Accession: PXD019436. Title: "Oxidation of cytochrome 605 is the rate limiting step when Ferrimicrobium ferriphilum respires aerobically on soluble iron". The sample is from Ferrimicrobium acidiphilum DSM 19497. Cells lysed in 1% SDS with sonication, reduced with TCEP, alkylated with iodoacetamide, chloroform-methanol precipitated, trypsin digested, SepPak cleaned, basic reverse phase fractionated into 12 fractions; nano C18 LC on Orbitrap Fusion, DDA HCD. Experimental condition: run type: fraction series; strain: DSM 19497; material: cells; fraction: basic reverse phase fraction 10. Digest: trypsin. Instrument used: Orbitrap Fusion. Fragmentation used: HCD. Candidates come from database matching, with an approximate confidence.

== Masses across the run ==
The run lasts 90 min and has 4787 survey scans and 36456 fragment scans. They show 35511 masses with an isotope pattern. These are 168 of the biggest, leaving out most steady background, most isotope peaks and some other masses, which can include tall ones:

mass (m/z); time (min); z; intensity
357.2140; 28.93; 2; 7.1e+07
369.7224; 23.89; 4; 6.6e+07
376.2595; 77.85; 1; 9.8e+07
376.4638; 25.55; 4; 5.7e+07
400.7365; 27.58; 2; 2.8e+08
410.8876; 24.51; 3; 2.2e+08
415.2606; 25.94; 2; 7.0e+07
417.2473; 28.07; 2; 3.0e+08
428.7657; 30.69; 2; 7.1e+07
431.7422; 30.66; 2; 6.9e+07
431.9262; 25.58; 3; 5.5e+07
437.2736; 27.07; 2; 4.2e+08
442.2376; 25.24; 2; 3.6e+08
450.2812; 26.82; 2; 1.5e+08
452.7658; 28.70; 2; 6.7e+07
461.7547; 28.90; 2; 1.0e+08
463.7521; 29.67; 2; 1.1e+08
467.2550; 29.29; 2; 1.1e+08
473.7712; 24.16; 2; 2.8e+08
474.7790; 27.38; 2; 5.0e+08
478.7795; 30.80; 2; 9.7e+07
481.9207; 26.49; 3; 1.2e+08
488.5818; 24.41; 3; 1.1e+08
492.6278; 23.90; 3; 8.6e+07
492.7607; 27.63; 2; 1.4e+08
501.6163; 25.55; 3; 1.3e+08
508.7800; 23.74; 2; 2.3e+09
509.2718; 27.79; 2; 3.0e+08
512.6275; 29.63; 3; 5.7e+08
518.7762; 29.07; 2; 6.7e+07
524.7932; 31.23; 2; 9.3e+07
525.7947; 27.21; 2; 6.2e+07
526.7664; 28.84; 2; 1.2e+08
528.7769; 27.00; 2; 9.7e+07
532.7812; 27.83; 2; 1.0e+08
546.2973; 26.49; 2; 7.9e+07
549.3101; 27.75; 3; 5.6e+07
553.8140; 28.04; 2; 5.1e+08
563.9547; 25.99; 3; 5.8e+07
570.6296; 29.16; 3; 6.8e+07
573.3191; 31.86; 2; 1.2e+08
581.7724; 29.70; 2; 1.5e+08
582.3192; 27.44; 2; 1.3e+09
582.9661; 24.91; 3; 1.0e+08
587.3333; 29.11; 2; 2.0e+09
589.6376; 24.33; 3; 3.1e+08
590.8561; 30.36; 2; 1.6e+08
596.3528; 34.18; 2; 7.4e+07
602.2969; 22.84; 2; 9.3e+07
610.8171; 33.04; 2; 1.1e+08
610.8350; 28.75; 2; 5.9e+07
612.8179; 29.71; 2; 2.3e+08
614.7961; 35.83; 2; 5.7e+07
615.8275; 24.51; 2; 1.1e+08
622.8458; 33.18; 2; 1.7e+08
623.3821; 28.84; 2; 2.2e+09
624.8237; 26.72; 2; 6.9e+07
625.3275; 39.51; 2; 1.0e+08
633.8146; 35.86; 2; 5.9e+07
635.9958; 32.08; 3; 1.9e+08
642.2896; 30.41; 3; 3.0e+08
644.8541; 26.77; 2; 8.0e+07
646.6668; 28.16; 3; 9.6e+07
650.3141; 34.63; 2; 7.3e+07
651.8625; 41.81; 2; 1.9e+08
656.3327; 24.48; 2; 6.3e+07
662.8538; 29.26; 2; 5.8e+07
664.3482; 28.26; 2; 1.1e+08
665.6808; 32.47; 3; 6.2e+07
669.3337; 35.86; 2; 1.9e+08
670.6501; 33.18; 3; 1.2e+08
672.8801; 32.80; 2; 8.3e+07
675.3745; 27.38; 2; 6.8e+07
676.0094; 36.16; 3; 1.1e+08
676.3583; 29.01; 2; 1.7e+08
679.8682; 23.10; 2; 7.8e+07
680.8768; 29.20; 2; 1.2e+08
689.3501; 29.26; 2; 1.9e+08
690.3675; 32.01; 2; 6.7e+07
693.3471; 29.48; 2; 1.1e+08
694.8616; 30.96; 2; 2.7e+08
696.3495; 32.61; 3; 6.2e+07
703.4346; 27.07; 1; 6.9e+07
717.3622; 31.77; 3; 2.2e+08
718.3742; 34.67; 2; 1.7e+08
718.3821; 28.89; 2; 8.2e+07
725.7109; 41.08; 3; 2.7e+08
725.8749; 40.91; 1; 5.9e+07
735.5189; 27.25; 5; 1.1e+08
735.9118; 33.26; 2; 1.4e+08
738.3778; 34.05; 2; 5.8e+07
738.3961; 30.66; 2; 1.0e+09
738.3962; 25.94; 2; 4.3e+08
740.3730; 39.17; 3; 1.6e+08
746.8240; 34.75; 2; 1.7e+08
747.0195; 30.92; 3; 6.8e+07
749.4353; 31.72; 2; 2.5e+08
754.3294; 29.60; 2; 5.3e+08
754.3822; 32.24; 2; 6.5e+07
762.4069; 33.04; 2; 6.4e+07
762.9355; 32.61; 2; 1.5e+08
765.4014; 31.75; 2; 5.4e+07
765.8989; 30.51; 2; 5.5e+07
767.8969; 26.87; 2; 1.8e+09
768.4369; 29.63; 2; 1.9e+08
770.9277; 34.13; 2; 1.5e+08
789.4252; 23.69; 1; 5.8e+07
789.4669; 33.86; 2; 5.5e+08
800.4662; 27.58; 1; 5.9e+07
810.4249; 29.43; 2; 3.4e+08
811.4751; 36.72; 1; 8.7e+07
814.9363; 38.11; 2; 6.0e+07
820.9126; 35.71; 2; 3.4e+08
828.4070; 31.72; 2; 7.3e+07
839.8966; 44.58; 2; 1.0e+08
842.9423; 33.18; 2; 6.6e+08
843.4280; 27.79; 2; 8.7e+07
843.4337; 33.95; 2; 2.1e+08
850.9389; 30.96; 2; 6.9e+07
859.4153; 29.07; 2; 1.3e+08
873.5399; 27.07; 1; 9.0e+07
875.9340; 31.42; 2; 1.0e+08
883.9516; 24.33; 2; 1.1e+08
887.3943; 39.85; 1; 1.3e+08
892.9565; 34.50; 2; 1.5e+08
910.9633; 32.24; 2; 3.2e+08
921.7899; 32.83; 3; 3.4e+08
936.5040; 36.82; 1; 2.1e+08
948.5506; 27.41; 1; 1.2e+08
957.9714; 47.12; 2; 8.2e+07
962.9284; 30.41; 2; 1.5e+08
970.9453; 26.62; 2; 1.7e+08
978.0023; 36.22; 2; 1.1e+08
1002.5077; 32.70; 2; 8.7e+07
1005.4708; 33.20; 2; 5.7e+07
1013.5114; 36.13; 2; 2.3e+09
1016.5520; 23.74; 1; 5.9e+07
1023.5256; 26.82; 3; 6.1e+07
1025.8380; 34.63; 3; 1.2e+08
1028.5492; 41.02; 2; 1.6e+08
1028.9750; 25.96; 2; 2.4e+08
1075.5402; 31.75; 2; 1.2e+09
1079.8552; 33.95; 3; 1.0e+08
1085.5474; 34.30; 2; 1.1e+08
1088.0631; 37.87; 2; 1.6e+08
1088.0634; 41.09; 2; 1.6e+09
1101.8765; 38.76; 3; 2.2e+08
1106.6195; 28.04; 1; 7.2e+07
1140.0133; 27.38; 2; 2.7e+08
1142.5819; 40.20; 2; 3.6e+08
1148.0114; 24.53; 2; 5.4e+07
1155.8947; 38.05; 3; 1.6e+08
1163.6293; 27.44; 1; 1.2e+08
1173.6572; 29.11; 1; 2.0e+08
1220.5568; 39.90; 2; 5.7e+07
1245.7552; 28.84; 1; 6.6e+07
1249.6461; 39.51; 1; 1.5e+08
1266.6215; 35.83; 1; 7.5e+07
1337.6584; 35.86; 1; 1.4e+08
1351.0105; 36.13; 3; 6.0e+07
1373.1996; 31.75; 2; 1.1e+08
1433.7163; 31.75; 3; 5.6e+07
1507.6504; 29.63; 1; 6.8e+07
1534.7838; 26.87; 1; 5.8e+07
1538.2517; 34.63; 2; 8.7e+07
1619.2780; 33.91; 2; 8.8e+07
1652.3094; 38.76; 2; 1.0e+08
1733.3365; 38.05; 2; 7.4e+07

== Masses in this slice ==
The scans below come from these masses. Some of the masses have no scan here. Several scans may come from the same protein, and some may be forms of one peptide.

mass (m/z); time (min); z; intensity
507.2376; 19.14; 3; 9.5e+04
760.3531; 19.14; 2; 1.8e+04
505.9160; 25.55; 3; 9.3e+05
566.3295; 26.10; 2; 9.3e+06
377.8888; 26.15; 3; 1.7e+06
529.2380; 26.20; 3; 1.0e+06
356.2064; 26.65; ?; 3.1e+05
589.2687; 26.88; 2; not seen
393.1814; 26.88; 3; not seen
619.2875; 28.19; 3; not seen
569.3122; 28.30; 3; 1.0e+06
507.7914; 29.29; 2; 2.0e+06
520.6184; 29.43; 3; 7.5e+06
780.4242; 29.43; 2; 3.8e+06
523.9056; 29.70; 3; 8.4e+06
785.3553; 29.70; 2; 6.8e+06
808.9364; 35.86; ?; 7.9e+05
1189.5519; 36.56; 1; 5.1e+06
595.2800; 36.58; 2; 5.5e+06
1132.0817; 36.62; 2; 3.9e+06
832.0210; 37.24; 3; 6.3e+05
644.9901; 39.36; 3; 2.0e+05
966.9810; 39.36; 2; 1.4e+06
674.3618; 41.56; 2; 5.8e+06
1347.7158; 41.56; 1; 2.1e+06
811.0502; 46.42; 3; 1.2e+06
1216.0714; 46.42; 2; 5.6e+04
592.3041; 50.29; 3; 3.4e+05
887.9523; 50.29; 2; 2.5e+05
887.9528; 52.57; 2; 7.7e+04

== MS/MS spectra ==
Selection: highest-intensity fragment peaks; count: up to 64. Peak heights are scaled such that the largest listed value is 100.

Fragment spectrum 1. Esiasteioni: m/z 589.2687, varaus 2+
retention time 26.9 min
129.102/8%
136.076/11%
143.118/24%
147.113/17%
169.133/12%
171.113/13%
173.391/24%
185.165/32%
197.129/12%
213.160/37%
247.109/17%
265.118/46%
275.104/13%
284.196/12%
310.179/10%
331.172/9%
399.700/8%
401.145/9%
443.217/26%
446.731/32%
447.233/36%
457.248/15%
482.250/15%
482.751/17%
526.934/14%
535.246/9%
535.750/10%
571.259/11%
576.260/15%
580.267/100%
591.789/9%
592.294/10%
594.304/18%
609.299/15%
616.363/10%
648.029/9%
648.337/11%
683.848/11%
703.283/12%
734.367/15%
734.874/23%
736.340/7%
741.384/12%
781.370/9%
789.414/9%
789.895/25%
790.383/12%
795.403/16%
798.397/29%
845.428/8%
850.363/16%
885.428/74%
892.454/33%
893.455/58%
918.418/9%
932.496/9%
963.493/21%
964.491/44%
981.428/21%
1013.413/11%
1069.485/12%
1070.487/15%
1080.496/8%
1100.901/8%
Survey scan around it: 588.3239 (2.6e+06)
Candidate: EYSGFHFYK
Match probability: 0.99
Labelled peaks: 129.102 y1-H2O, 136.076 imm(Y), 147.113 y1, 265.118 a2, 275.104 b2-H2O, 310.179 y2, 399.700 y6^2, 443.217 y7^2, 457.248 y3, 580.267 precursor-H2O^2, 594.304 y4, 703.283 b6-H2O, 741.384 y5, 781.370 y6-NH3, 798.397 y6, 850.363 b7-H2O, 885.428 y7, 1013.413 b8-H2O
Probably mixed in: VIAPSVGGGFGSK [z=2] - 213.160 b2, 284.196 b3, 609.299 y7, 795.403 y9, 892.454 y10, 963.493 y11

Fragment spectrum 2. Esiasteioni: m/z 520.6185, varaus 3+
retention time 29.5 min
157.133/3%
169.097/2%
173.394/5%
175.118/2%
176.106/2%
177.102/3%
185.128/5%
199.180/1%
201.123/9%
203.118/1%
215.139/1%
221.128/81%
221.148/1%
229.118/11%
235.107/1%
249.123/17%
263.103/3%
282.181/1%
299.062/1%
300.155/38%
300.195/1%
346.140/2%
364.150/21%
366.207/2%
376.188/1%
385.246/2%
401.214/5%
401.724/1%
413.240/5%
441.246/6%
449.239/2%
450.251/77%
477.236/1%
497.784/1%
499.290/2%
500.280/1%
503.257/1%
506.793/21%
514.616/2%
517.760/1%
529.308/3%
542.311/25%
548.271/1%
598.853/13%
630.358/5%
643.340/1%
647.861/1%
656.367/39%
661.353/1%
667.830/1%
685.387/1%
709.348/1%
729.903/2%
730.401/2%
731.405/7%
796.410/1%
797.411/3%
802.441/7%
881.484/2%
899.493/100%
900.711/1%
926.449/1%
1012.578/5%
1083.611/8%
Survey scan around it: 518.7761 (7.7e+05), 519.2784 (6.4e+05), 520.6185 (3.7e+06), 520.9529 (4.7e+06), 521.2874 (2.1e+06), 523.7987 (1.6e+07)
Candidate: TFDIALPATTKPER
Match probability: 0.99
Labelled peaks: 157.133 internal IA-CO, 169.097 internal PA, 175.118 y1, 185.128 internal IA, 201.123 internal DI-CO, 221.128 a2, 229.118 internal DI, 235.107 internal FD-CO, 249.123 b2, 263.103 internal FD, 282.181 internal ALP, 300.155 internal DIA, 346.140 b3-H2O, 364.150 b3, 366.207 y6^2, 376.188 internal FDI, 401.214 y3, 401.724 y7^2, 413.240 internal DIAL, 441.246 y8-H2O^2, 449.239 a4, 450.251 y8^2, 477.236 b4, 497.784 y9-H2O^2, 499.290 internal PATTK, 506.793 y9^2, 514.616 precursor-H2O^3, 529.308 y4, 542.311 y10^2, 548.271 b5, 598.853 y11^2, 630.358 y5, 643.340 b6-H2O, 656.367 y12^2, 661.353 b6, 729.903 y13^2, 730.401 y13^2 M+1, 731.405 y6, 802.441 y7, 881.484 y8-H2O, 899.493 y8, 1012.578 y9, 1083.611 y10

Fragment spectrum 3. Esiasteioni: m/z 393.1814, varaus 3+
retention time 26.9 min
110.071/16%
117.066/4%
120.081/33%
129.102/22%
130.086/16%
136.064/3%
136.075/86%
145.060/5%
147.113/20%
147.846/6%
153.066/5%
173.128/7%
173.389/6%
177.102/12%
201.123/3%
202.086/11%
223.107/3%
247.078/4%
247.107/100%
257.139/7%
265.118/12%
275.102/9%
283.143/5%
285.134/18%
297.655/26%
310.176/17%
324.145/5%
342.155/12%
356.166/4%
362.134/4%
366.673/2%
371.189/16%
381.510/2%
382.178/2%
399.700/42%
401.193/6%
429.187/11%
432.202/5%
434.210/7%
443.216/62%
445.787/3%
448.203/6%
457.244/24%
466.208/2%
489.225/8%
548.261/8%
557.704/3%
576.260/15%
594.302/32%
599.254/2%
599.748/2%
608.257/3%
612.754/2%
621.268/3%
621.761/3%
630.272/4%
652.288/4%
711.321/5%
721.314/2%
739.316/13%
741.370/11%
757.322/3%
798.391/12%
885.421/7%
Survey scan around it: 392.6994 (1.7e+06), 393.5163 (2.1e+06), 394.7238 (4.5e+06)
Same neutral mass as scan 1, at another charge and at about the same time. Recurring here: scan 1's y2, y3, y4, y5, y6, y6^2, y7 and y7^2.
Candidate: EYSGFHFYK
Match probability: 0.99
Labelled peaks: 110.071 imm(H), 117.066 internal SG-CO, 120.081 imm(F), 129.102 y1-H2O, 130.086 y1-NH3, 136.075 imm(Y), 145.060 internal SG, 147.113 y1, 257.139 internal FH-CO, 265.118 a2, 275.102 b2-H2O, 285.134 internal FH, 297.655 y4^2, 310.176 y2, 342.155 internal GFH, 362.134 b3-H2O, 371.189 y5^2, 399.700 y6^2, 429.187 internal SGFH, 432.202 internal FHF, 434.210 y7-H2O^2, 443.216 y7^2, 457.244 y3, 489.225 internal GFHF, 594.302 y4, 741.370 y5, 798.391 y6, 885.421 y7

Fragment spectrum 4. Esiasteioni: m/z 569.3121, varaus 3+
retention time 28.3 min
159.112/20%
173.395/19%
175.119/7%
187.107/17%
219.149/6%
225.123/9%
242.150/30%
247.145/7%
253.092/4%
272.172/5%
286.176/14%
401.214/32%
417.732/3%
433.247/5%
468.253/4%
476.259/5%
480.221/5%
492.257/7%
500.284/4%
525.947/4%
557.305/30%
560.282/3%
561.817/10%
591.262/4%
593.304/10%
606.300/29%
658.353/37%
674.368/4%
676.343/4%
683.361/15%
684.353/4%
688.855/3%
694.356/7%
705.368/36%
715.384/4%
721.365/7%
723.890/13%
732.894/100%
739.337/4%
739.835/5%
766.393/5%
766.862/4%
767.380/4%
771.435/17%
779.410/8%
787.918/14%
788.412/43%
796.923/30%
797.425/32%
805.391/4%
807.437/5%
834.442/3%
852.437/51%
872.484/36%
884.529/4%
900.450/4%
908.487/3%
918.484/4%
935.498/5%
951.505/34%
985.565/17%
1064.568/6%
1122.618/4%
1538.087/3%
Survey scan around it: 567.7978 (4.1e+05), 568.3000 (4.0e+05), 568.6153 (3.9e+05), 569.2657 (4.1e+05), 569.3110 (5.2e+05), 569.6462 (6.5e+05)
Candidate: IQVNEHLTLTGVPER
Match probability: 0.99
Labelled peaks: 175.119 y1, 225.123 b2-NH3, 242.150 b2, 401.214 y3, 417.732 b7^2, 468.253 b8^2, 480.221 internal VNEH, 500.284 y4, 557.305 y5, 561.817 y10^2, 658.353 y6, 683.361 y12^2, 721.365 b6, 723.890 y13-H2O^2, 732.894 y13^2, 771.435 y7, 787.918 y14-H2O^2, 788.412 y14-NH3^2, 796.923 y14^2, 797.425 y14^2 M+1, 834.442 b7, 872.484 y8, 935.498 b8, 985.565 y9, 1122.618 y10

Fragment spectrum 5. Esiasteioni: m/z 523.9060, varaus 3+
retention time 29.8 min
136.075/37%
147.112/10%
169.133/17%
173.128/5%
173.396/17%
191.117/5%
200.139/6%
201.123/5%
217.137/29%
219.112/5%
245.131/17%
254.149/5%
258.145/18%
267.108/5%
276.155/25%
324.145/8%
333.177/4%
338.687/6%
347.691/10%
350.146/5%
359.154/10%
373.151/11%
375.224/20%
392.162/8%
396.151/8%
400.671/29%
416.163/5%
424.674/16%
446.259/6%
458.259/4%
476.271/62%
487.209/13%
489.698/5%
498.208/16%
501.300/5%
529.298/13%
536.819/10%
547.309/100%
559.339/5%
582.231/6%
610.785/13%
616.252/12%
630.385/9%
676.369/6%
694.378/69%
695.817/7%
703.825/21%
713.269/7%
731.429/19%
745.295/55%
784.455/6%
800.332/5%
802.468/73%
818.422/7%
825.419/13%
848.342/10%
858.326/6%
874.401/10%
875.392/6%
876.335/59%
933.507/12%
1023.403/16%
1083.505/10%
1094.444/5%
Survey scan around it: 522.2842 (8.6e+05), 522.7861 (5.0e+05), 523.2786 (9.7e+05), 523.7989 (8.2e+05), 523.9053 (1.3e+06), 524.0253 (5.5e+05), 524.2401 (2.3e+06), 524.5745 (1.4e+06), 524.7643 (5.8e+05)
Candidate: YWHEEMFATVEK
Match probability: 0.99
Labelled peaks: 136.075 imm(Y), 147.112 y1, 173.128 internal TV-CO, 191.117 internal FA-CO, 201.123 internal TV, 219.112 internal FA, 258.145 y2-H2O, 267.108 internal HE, 276.155 y2, 324.145 internal WH, 338.687 y6-H2O^2, 347.691 y6^2, 350.146 b2, 373.151 b5^2, 375.224 y3, 396.151 internal HEE, 458.259 y4-H2O, 476.271 y4, 487.209 b3, 529.298 y5-H2O, 547.309 y5, 582.231 internal WHEE, 610.785 y10^2, 616.252 b4, 676.369 y6-H2O, 694.378 y6, 703.825 y11^2, 745.295 b5, 825.419 y7, 848.342 a6, 858.326 b6-H2O, 876.335 b6, 1023.403 b7, 1083.505 y9, 1094.444 b8
Probably mixed in: LMATAIIEGK [z=2] - 245.131 b2, 333.177 y3, 446.259 y4, 630.385 y6, 731.429 y7, 802.468 y8, 933.507 y9

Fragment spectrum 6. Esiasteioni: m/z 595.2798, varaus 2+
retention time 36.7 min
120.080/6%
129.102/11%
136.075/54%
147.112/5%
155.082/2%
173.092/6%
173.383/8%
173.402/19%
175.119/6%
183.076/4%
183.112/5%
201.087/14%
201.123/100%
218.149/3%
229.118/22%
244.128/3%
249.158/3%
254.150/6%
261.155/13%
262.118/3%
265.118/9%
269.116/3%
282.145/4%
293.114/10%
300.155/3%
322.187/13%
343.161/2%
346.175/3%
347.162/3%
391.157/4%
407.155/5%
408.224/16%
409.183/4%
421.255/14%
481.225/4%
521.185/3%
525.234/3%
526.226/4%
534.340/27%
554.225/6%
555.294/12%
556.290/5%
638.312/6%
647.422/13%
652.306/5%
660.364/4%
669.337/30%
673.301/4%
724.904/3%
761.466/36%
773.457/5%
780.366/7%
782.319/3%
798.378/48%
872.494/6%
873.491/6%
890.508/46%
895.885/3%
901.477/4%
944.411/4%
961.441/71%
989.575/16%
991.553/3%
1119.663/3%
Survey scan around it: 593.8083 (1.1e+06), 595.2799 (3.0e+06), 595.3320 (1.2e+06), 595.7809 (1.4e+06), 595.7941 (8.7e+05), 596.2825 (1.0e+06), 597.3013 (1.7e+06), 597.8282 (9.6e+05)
Candidate: DLYENFFNK
Match probability: 0.99
Labelled peaks: 120.080 imm(F), 129.102 y1-H2O, 136.075 imm(Y), 147.112 y1, 201.123 a2, 229.118 b2, 244.128 y2-NH3, 261.155 y2, 262.118 internal NF, 265.118 internal YE-CO, 293.114 internal YE, 407.155 internal YEN, 408.224 y3, 409.183 internal NFF, 481.225 y7^2, 554.225 internal YENF, 555.294 y4, 652.306 y5-NH3, 669.337 y5, 780.366 y6-H2O, 798.378 y6, 944.411 y7-NH3, 961.441 y7

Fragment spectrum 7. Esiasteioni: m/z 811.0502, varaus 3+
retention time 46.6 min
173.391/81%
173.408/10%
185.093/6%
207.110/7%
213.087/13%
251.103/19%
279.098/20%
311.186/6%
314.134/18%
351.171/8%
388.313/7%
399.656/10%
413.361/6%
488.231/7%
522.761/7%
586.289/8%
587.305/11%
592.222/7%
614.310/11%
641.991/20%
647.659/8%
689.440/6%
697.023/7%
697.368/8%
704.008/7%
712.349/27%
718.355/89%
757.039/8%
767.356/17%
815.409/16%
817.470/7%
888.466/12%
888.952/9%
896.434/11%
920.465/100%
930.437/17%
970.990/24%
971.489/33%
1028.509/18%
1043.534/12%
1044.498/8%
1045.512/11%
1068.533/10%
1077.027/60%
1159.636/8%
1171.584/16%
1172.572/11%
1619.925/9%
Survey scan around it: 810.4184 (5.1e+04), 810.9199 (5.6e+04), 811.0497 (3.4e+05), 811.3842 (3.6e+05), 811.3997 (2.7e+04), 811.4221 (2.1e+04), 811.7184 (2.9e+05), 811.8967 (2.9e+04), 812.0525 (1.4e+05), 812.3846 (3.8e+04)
Candidate: YDPDTPLEESLGALDDLVHM[+15.9949]GK
Match probability: 0.99
Labelled peaks: 185.093 internal DP-CO, 213.087 internal DP, 251.103 a2, 279.098 b2, 314.134 internal PDT, 351.171 y3, 488.231 y4, 586.289 y11^2, 587.305 y5, 592.222 b5, 718.355 y20^3, 815.409 y7, 888.466 y17-CH4SO^2, 920.465 y17^2, 930.437 y8, 970.990 y18^2, 971.489 y18^2 M+1, 1028.509 y19^2, 1043.534 y9, 1077.027 y20^2, 1171.584 y11

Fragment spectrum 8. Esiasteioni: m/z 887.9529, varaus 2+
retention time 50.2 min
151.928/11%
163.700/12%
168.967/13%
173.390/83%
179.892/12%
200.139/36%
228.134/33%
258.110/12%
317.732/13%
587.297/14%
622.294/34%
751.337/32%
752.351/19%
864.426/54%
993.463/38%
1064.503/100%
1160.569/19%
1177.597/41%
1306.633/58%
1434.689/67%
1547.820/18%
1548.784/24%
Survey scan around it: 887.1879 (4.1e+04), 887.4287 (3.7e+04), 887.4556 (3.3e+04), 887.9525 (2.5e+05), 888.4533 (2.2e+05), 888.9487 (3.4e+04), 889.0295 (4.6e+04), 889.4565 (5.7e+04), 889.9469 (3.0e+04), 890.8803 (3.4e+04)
Candidate: NLLQELAQ[+0.9840]LEGEFNR
Match probability: 0.99
Labelled peaks: 200.139 a2, 228.134 b2, 258.110 internal QE, 622.294 y5, 751.337 y6, 864.426 y7, 993.463 y8, 1064.503 y9, 1160.569 y10-NH3, 1177.597 y10, 1306.633 y11, 1434.689 y12

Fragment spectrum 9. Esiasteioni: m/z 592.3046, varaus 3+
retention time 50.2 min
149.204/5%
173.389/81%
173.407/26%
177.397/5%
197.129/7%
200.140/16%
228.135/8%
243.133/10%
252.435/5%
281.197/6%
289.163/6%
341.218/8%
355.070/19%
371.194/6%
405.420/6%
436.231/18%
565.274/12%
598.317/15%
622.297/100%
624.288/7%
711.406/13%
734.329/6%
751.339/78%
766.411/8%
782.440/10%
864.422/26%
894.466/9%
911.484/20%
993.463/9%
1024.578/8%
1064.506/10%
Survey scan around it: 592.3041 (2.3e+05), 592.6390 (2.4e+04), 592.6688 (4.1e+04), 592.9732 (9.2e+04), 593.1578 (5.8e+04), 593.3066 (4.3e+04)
The same neutral mass as scan 8, at another charge and at about the same time. Recurring here: that scan's b2, y5, y6, y7, y8 and y9.
Candidate: NLLQELAQ[+0.9840]LEGEFNR
Match probability: 0.99
Labelled peaks: 200.140 a2, 228.135 b2, 243.133 internal EL, 289.163 y2, 341.218 b3, 371.194 internal LQE, 436.231 y3, 565.274 y4, 598.317 b5, 622.297 y5, 711.406 b6, 751.339 y6, 782.440 b7, 864.422 y7, 894.466 b8-NH3, 911.484 b8, 993.463 y8, 1024.578 b9, 1064.506 y9

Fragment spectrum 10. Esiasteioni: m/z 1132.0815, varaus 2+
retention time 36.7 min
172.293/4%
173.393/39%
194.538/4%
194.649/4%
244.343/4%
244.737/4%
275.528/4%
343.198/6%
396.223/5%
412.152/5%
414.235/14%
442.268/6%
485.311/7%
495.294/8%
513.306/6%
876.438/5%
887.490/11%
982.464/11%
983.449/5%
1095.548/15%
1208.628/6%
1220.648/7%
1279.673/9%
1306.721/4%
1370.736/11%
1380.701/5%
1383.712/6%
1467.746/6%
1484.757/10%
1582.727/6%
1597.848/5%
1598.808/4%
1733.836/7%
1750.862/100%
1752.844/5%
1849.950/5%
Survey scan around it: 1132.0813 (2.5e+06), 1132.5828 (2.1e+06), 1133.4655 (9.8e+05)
Candidate: ATGLAVPADSTAIIANYGSDSIR
Match probability: 0.90
Labelled peaks: 343.198 b4, 396.223 b5-H2O, 414.235 b5, 485.311 a6, 495.294 b6-H2O, 513.306 b6, 982.464 y9, 1095.548 y10, 1208.628 y11, 1279.673 y12, 1380.701 y13, 1467.746 y14, 1733.836 y17-NH3, 1750.862 y17, 1849.950 y18

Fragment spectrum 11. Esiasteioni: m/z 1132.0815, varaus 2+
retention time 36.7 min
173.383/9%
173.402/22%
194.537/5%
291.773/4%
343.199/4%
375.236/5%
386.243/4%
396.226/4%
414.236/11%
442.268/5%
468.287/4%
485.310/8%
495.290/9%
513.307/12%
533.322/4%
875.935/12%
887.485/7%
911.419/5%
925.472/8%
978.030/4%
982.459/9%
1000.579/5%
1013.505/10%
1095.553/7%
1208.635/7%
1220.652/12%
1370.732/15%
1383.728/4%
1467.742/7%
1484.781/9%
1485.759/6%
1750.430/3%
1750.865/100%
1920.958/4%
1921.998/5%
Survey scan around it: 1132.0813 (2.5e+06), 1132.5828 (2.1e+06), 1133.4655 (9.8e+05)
The same precursor as scan 10 and at about the same time. The peaks in common include that scan's b4, b5, b6, y9, y10, y11, y14 and y17.
Candidate: ATGLAVPADSTAIIANYGSDSIR
Match probability: 0.90
Labelled peaks: 343.199 b4, 375.236 y3, 386.243 a5, 396.226 b5-H2O, 414.236 b5, 485.310 a6, 495.290 b6-H2O, 513.307 b6, 875.935 y17^2, 911.419 y8, 925.472 y18^2, 982.459 y9, 1095.553 y10, 1208.635 y11, 1467.742 y14, 1750.865 y17, 1920.958 y19

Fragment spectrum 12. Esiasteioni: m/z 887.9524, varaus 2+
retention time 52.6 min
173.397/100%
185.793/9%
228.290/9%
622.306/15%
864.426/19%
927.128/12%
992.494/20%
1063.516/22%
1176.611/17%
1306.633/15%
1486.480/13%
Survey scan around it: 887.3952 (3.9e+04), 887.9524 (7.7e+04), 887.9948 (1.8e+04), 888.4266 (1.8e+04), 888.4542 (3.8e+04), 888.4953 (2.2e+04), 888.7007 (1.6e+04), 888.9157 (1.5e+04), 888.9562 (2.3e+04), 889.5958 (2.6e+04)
Candidate: N[+0.9840]LLQELAQLEGEFNR
Match probability: 0.75
Runners-up: NLLQ[+0.9840]ELAQLEGEFNR (prob. 0.10)
Labelled peaks under the best match: 622.306 y5, 864.426 y7, 992.494 y8, 1063.516 y9, 1176.611 y10

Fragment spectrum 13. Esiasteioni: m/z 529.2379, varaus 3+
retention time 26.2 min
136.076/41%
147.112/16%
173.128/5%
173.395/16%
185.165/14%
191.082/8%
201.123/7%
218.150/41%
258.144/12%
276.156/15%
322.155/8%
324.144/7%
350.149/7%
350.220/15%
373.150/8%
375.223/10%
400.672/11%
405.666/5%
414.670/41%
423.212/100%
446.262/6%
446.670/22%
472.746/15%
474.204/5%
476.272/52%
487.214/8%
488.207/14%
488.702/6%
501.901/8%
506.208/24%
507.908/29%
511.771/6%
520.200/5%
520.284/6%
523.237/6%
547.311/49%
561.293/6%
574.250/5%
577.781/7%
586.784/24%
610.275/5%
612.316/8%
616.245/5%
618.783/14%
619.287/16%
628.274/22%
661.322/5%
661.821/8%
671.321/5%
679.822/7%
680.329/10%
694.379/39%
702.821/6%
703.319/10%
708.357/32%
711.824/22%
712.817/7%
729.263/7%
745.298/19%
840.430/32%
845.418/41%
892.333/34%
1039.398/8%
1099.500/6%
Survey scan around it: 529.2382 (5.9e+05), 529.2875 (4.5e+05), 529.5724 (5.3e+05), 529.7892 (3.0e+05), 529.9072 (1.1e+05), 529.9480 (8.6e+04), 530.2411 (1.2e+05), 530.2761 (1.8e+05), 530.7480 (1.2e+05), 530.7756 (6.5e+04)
Relative to scan 5, the neutral mass is about 16.00 Da heavier. The peaks in common include scan 5's b5, b5^2, y1, y2, y3, y4, y5 and y6. Shifted by that mass, divided by the ion's charge: scan 5's b6 to 892.333, b7 to 1039.398, y9 to 1099.500, y10^2 to 618.783, y11^2 to 711.824.
Candidate: YWHEEM[+15.9949]FATVEK
Match probability: 0.99
Labelled peaks: 136.076 imm(Y), 147.112 y1, 173.128 internal TV-CO, 201.123 internal TV, 258.144 y2-H2O, 276.156 y2, 322.155 a2, 324.144 internal WH, 350.149 b2, 373.150 b5^2, 375.223 y3, 446.670 b6^2, 476.272 y4, 487.214 b3, 507.908 precursor-CH4SO^3, 520.200 b7^2, 523.237 precursor-H2O^3, 547.311 y5, 586.784 y10-CH4SO^2, 610.275 y10-NH3^2, 616.245 b4, 618.783 y10^2, 619.287 y10^2 M+1, 679.822 y11-CH4SO^2, 680.329 y11-CH4SO^2 M+1, 694.379 y6, 702.821 y11-H2O^2, 703.319 y11-NH3^2, 711.824 y11^2, 745.298 b5, 892.333 b6, 1039.398 b7, 1099.500 y9

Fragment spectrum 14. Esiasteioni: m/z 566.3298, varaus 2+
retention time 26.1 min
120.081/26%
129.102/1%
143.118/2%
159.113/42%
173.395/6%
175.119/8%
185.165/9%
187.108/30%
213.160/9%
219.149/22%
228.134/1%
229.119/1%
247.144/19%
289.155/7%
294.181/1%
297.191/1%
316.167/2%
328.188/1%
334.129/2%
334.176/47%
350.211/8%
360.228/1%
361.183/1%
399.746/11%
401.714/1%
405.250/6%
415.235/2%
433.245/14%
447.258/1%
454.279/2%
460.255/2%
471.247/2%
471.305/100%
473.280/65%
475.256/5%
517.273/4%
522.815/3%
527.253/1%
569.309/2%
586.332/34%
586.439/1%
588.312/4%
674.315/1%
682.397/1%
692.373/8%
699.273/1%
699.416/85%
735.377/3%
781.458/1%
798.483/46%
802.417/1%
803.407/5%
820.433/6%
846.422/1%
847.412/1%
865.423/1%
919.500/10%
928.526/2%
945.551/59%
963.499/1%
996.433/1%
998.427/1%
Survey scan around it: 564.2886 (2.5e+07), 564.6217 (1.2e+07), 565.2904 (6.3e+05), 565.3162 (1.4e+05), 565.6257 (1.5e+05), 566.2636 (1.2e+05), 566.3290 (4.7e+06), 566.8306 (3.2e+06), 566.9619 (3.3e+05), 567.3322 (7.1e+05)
Candidate: SVFVIDPAKR
Match probability: 0.99
Labelled peaks: 120.081 imm(F), 159.113 a2, 175.119 y1, 185.165 internal VI-CO, 187.108 b2, 213.160 internal VI, 219.149 internal VF-CO, 229.119 internal ID, 247.144 internal VF, 297.191 internal PAK, 316.167 b3-H2O, 328.188 internal VID, 334.176 b3, 350.211 y6^2, 360.228 internal FVI, 399.746 y7^2, 405.250 a4, 415.235 b4-H2O, 433.245 b4, 454.279 y4-NH3, 471.305 y4, 473.280 y8^2, 475.256 internal FVID, 522.815 y9^2, 569.309 y5-NH3, 586.332 y5, 699.416 y6, 781.458 y7-NH3, 798.483 y7, 928.526 y8-NH3, 945.551 y8

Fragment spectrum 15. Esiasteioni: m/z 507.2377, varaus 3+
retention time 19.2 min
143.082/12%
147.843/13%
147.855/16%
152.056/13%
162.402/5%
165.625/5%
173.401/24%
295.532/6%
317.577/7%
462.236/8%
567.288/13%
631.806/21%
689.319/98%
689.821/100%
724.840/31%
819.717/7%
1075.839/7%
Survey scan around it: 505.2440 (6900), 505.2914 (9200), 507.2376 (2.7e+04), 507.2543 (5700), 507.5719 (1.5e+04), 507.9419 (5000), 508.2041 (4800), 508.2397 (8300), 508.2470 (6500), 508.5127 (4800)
Candidate: AADQ[+0.9840]LRSDAESEAR
Match probability: 0.90
Labelled peaks: 143.082 b2, 462.236 y4, 567.288 y10^2, 631.806 y11^2, 689.319 y12^2, 689.821 y12^2 M+1, 724.840 y13^2

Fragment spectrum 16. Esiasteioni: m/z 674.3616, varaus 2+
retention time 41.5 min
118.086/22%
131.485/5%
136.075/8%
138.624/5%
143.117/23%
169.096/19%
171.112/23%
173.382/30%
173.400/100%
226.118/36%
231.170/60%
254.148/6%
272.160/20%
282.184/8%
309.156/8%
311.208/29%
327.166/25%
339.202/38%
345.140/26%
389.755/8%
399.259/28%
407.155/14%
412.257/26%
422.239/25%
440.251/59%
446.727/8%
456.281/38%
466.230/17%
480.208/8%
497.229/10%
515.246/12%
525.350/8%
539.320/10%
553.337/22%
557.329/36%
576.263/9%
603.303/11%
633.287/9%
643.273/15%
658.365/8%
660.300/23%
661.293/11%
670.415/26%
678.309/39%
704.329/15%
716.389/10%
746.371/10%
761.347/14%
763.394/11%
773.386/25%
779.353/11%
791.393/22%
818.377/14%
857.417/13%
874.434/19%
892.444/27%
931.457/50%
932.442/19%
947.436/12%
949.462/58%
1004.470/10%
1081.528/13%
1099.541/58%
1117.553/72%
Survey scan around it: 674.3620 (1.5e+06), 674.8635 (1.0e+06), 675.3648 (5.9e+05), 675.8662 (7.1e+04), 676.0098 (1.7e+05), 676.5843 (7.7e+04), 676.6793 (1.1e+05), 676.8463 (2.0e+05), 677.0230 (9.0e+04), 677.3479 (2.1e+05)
Candidate: GLTDQYLTGPALV
Match probability: 0.99
Labelled peaks: 118.086 y1, 136.075 imm(Y), 143.117 a2, 169.096 internal PA, 171.112 b2, 226.118 internal GPA, 231.170 y2, 254.148 b3-H2O, 272.160 b3, 282.184 internal PAL, 327.166 internal TGPA, 339.202 internal GPAL, 345.140 internal TDQ, 399.259 y4, 407.155 internal DQY, 456.281 y5, 515.246 b5, 539.320 y6-H2O, 557.329 y6, 660.300 b6-H2O, 670.415 y7, 678.309 b6, 763.394 a7, 773.386 b7-H2O, 791.393 b7, 874.434 b8-H2O, 892.444 b8, 931.457 b9-H2O, 932.442 b9-NH3, 949.462 b9, 1099.541 b11-H2O, 1117.553 b11

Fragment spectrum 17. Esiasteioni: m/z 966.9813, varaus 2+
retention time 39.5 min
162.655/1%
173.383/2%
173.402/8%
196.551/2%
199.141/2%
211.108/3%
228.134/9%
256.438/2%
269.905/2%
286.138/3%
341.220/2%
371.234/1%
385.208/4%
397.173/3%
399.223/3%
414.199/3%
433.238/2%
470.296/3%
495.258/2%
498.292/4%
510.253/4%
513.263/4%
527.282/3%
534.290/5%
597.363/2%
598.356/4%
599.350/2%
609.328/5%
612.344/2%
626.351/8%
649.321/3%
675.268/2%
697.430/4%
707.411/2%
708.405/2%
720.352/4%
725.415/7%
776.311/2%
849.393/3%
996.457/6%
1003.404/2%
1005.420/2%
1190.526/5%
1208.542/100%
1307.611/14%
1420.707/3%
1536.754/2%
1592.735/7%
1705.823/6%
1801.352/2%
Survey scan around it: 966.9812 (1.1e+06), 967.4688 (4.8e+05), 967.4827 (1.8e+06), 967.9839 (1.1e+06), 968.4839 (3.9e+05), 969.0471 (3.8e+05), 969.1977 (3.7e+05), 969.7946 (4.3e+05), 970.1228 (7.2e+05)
Candidate: VQLGDLVPDFEADTTQGK
Match probability: 0.99
Labelled peaks: 211.108 b2-NH3, 228.134 b2, 286.138 internal LGD, 341.220 b3, 385.208 internal GDLV, 399.223 internal LGDL, 414.199 internal QLGD, 433.238 y4, 495.258 b5-H2O, 513.263 b5, 534.290 y5, 598.356 a6, 609.328 b6-NH3, 626.351 b6, 649.321 y6, 707.411 b7-H2O, 708.405 b7-NH3, 720.352 y7, 725.415 b7, 849.393 y8, 996.457 y9, 1190.526 y11-H2O, 1208.542 y11, 1307.611 y12, 1420.707 y13, 1592.735 y15, 1705.823 y16

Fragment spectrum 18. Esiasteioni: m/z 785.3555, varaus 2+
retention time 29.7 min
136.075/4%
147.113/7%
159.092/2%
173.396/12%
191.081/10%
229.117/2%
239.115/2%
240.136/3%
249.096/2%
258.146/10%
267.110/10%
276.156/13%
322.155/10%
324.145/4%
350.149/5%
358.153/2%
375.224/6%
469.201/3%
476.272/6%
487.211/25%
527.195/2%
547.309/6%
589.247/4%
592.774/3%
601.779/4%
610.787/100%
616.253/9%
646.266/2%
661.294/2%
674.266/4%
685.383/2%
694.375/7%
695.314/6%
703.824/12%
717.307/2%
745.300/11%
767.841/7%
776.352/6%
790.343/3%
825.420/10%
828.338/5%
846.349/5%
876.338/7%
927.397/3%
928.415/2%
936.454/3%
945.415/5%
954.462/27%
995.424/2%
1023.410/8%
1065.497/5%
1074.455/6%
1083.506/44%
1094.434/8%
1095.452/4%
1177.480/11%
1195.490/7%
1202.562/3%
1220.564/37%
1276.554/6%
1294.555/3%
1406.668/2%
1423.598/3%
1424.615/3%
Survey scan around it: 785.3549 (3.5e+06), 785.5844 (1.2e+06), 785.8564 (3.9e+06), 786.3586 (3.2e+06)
The same neutral mass as scan 5, at another charge and at about the same time. Shared peaks include scan 5's y3, y4, y5, y6, y7, y9, y10^2 and y11^2.
Candidate: YWHEEMFATVEK
Match probability: 0.99
Labelled peaks: 136.075 imm(Y), 147.113 y1, 159.092 imm(W), 229.117 internal VE, 239.115 internal HE-CO, 249.096 internal HE-H2O, 258.146 y2-H2O, 267.110 internal HE, 276.156 y2, 322.155 a2, 324.145 internal WH, 350.149 b2, 375.224 y3, 469.201 b3-H2O, 476.272 y4, 487.211 b3, 527.195 internal HEEM, 547.309 y5, 589.247 b9-H2O^2, 601.779 y10-H2O^2, 610.787 y10^2, 616.253 b4, 694.375 y6, 695.314 y11-NH3^2, 703.824 y11^2, 745.300 b5, 776.352 precursor-H2O^2, 825.420 y7, 876.338 b6, 936.454 y8-H2O, 954.462 y8, 1023.410 b7, 1065.497 y9-H2O, 1083.506 y9, 1094.434 b8, 1177.480 b9-H2O, 1195.490 b9, 1202.562 y10-H2O, 1220.564 y10, 1276.554 b10-H2O, 1294.555 b10, 1423.598 b11

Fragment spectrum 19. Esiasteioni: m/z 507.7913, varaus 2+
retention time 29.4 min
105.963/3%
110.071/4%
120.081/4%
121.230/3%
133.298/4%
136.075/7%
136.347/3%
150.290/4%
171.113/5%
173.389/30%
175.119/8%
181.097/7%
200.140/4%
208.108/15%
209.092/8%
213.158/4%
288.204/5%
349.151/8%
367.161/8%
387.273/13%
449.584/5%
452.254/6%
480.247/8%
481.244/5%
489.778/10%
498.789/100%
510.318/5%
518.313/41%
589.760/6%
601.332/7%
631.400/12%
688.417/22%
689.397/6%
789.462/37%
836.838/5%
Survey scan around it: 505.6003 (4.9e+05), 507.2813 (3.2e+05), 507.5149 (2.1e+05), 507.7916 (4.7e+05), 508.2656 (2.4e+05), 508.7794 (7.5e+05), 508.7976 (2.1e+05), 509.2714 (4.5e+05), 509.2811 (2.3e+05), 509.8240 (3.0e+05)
Candidate: QPTGLMVLR
Match probability: 0.99
Labelled peaks: 171.113 internal GL, 175.119 y1, 208.108 b2-H2O, 209.092 b2-NH3, 213.158 internal VL, 288.204 y2, 367.161 b4-NH3, 387.273 y3, 480.247 b5-NH3, 498.789 precursor-H2O^2, 518.313 y4, 631.400 y5, 688.417 y6, 789.462 y7

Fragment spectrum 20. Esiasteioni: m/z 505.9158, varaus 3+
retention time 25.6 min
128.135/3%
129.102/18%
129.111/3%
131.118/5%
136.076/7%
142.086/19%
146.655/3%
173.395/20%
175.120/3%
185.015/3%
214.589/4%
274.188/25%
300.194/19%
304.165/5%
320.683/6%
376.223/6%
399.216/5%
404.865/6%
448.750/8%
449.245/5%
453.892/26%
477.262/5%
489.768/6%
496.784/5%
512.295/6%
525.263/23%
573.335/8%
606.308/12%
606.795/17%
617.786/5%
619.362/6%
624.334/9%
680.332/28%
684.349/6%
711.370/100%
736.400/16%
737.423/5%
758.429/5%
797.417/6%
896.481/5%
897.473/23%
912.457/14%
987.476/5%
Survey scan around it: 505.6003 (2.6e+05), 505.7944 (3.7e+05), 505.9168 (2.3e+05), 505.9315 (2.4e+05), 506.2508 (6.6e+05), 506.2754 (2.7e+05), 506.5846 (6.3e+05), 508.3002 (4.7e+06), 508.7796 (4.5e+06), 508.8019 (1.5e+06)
Candidate: GVFYHDIGDHLSR
Match probability: 0.99
Labelled peaks: 129.102 a2, 136.076 imm(Y), 175.120 y1, 304.165 b3, 399.216 y7^2, 404.865 y10^3, 453.892 y11^3, 512.295 y4, 525.263 y9^2, 606.795 y10^2, 680.332 y11^2, 684.349 y6, 797.417 y7, 912.457 y8

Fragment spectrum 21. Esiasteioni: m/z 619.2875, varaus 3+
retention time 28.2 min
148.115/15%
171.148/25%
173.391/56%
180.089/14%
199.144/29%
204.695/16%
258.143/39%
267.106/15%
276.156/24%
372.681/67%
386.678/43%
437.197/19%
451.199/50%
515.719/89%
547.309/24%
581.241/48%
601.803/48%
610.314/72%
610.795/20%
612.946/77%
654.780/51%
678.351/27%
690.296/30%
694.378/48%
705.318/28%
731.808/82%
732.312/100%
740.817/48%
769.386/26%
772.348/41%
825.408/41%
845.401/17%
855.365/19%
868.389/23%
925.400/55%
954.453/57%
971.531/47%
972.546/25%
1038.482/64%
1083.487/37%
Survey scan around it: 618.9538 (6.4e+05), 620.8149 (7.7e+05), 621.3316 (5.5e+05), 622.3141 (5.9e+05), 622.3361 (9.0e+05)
Candidate: ERYWHEEMFATVEK selected as M+1
Match probability: 0.99
Labelled peaks: 258.143 y2-H2O, 267.106 internal HE, 276.156 y2, 386.678 b5^2, 451.199 b6^2, 515.719 b7^2, 547.309 y5, 581.241 b8^2, 610.795 y10^2, 612.946 precursor-H2O^3, 654.780 b9^2, 690.296 b10^2, 694.378 y6, 731.808 b11-H2O^2, 732.312 b11-NH3^2, 740.817 b11^2, 772.348 b5, 825.408 y7, 954.453 y8, 1083.487 y9

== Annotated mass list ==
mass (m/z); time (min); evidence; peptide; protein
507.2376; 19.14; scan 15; AADQ[+0.9840]LRSDAESEAR; divIVA
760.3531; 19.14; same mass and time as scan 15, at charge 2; AADQ[+0.9840]LRSDAESEAR; divIVA
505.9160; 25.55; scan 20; GVFYHDIGDHLSR; a variant or close relative of Type I restriction enzyme EcoKI subunit R (A0A0D8FT05)
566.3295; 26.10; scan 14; SVFVIDPAKR; Alkyl hydroperoxide reductase subunit C (A0A0D8FU90)
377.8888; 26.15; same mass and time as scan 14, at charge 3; SVFVIDPAKR; Alkyl hydroperoxide reductase subunit C (A0A0D8FU90)
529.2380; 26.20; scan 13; YWHEEM[+15.9949]FATVEK; gpr3
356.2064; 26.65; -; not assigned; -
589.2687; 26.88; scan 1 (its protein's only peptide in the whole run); EYSGFHFYK; rfbB (rests on one peptide)
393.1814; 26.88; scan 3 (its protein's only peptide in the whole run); EYSGFHFYK; rfbB (rests on one peptide)
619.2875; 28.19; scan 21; ERYWHEEMFATVEK selected as M+1; gpr3
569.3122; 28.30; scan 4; IQVNEHLTLTGVPER; Type I restriction enzyme EcoKI subunit R (A0A0D8FT05)
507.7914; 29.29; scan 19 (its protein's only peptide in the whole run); QPTGLMVLR; Uncharacterized protein (A0A0D8FV70) (rests on one peptide)
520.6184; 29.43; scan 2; TFDIALPATTKPER; Type I restriction enzyme EcoKI subunit R (A0A0D8FT05)
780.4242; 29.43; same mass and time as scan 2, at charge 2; TFDIALPATTKPER; Type I restriction enzyme EcoKI subunit R (A0A0D8FT05)
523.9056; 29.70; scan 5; YWHEEMFATVEK; gpr3
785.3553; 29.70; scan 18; YWHEEMFATVEK; gpr3
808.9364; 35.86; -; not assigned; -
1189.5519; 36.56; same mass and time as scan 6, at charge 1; DLYENFFNK; Type I restriction enzyme EcoKI subunit R (A0A0D8FT05)
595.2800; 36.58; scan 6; DLYENFFNK; Type I restriction enzyme EcoKI subunit R (A0A0D8FT05)
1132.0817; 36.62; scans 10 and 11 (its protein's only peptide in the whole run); ATGLAVPADSTAIIANYGSDSIR; paaZ2 (rests on one peptide)
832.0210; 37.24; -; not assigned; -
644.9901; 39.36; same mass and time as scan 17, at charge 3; VQLGDLVPDFEADTTQGK; Alkyl hydroperoxide reductase subunit C (A0A0D8FU90)
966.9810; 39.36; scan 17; VQLGDLVPDFEADTTQGK; Alkyl hydroperoxide reductase subunit C (A0A0D8FU90)
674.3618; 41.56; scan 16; GLTDQYLTGPALV; gpr3
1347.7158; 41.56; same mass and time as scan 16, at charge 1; GLTDQYLTGPALV; gpr3
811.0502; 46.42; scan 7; YDPDTPLEESLGALDDLVHM[+15.9949]GK; gpr3
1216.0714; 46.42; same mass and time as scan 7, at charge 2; YDPDTPLEESLGALDDLVHM[+15.9949]GK; gpr3
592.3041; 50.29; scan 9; NLLQELAQ[+0.9840]LEGEFNR; divIVA
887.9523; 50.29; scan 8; NLLQELAQ[+0.9840]LEGEFNR; divIVA
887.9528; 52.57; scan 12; N[+0.9840]LLQELAQLEGEFNR (uncertain); divIVA

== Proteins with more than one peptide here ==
- Scans 2, 4, 6 and 20: 4 peptides of Type I restriction enzyme EcoKI subunit R (FEAC_19760, A0A0D8FT05) or of its close relatives.
- Scans 5, 7, 13, 16, 18 and 21: 4 peptides of L-glyceraldehyde 3-phosphate reductase (gpr3, A0A0D8FSN1). These scans cover residues 130-151, 247-260 and 320-332 of its 332 residues.
- Scans 8, 9, 12 and 15: 2 peptides of Cell wall synthesis protein Wag31 (divIVA, A0A0D8FTM7). These scans cover residues 86-99 and 130-144 of its 277 residues.
- Scans 14 and 17: 2 peptides of Alkyl hydroperoxide reductase subunit C (FEAC_13370, A0A0D8FU90). These scans cover residues 2-19 and 122-131 of its 209 residues.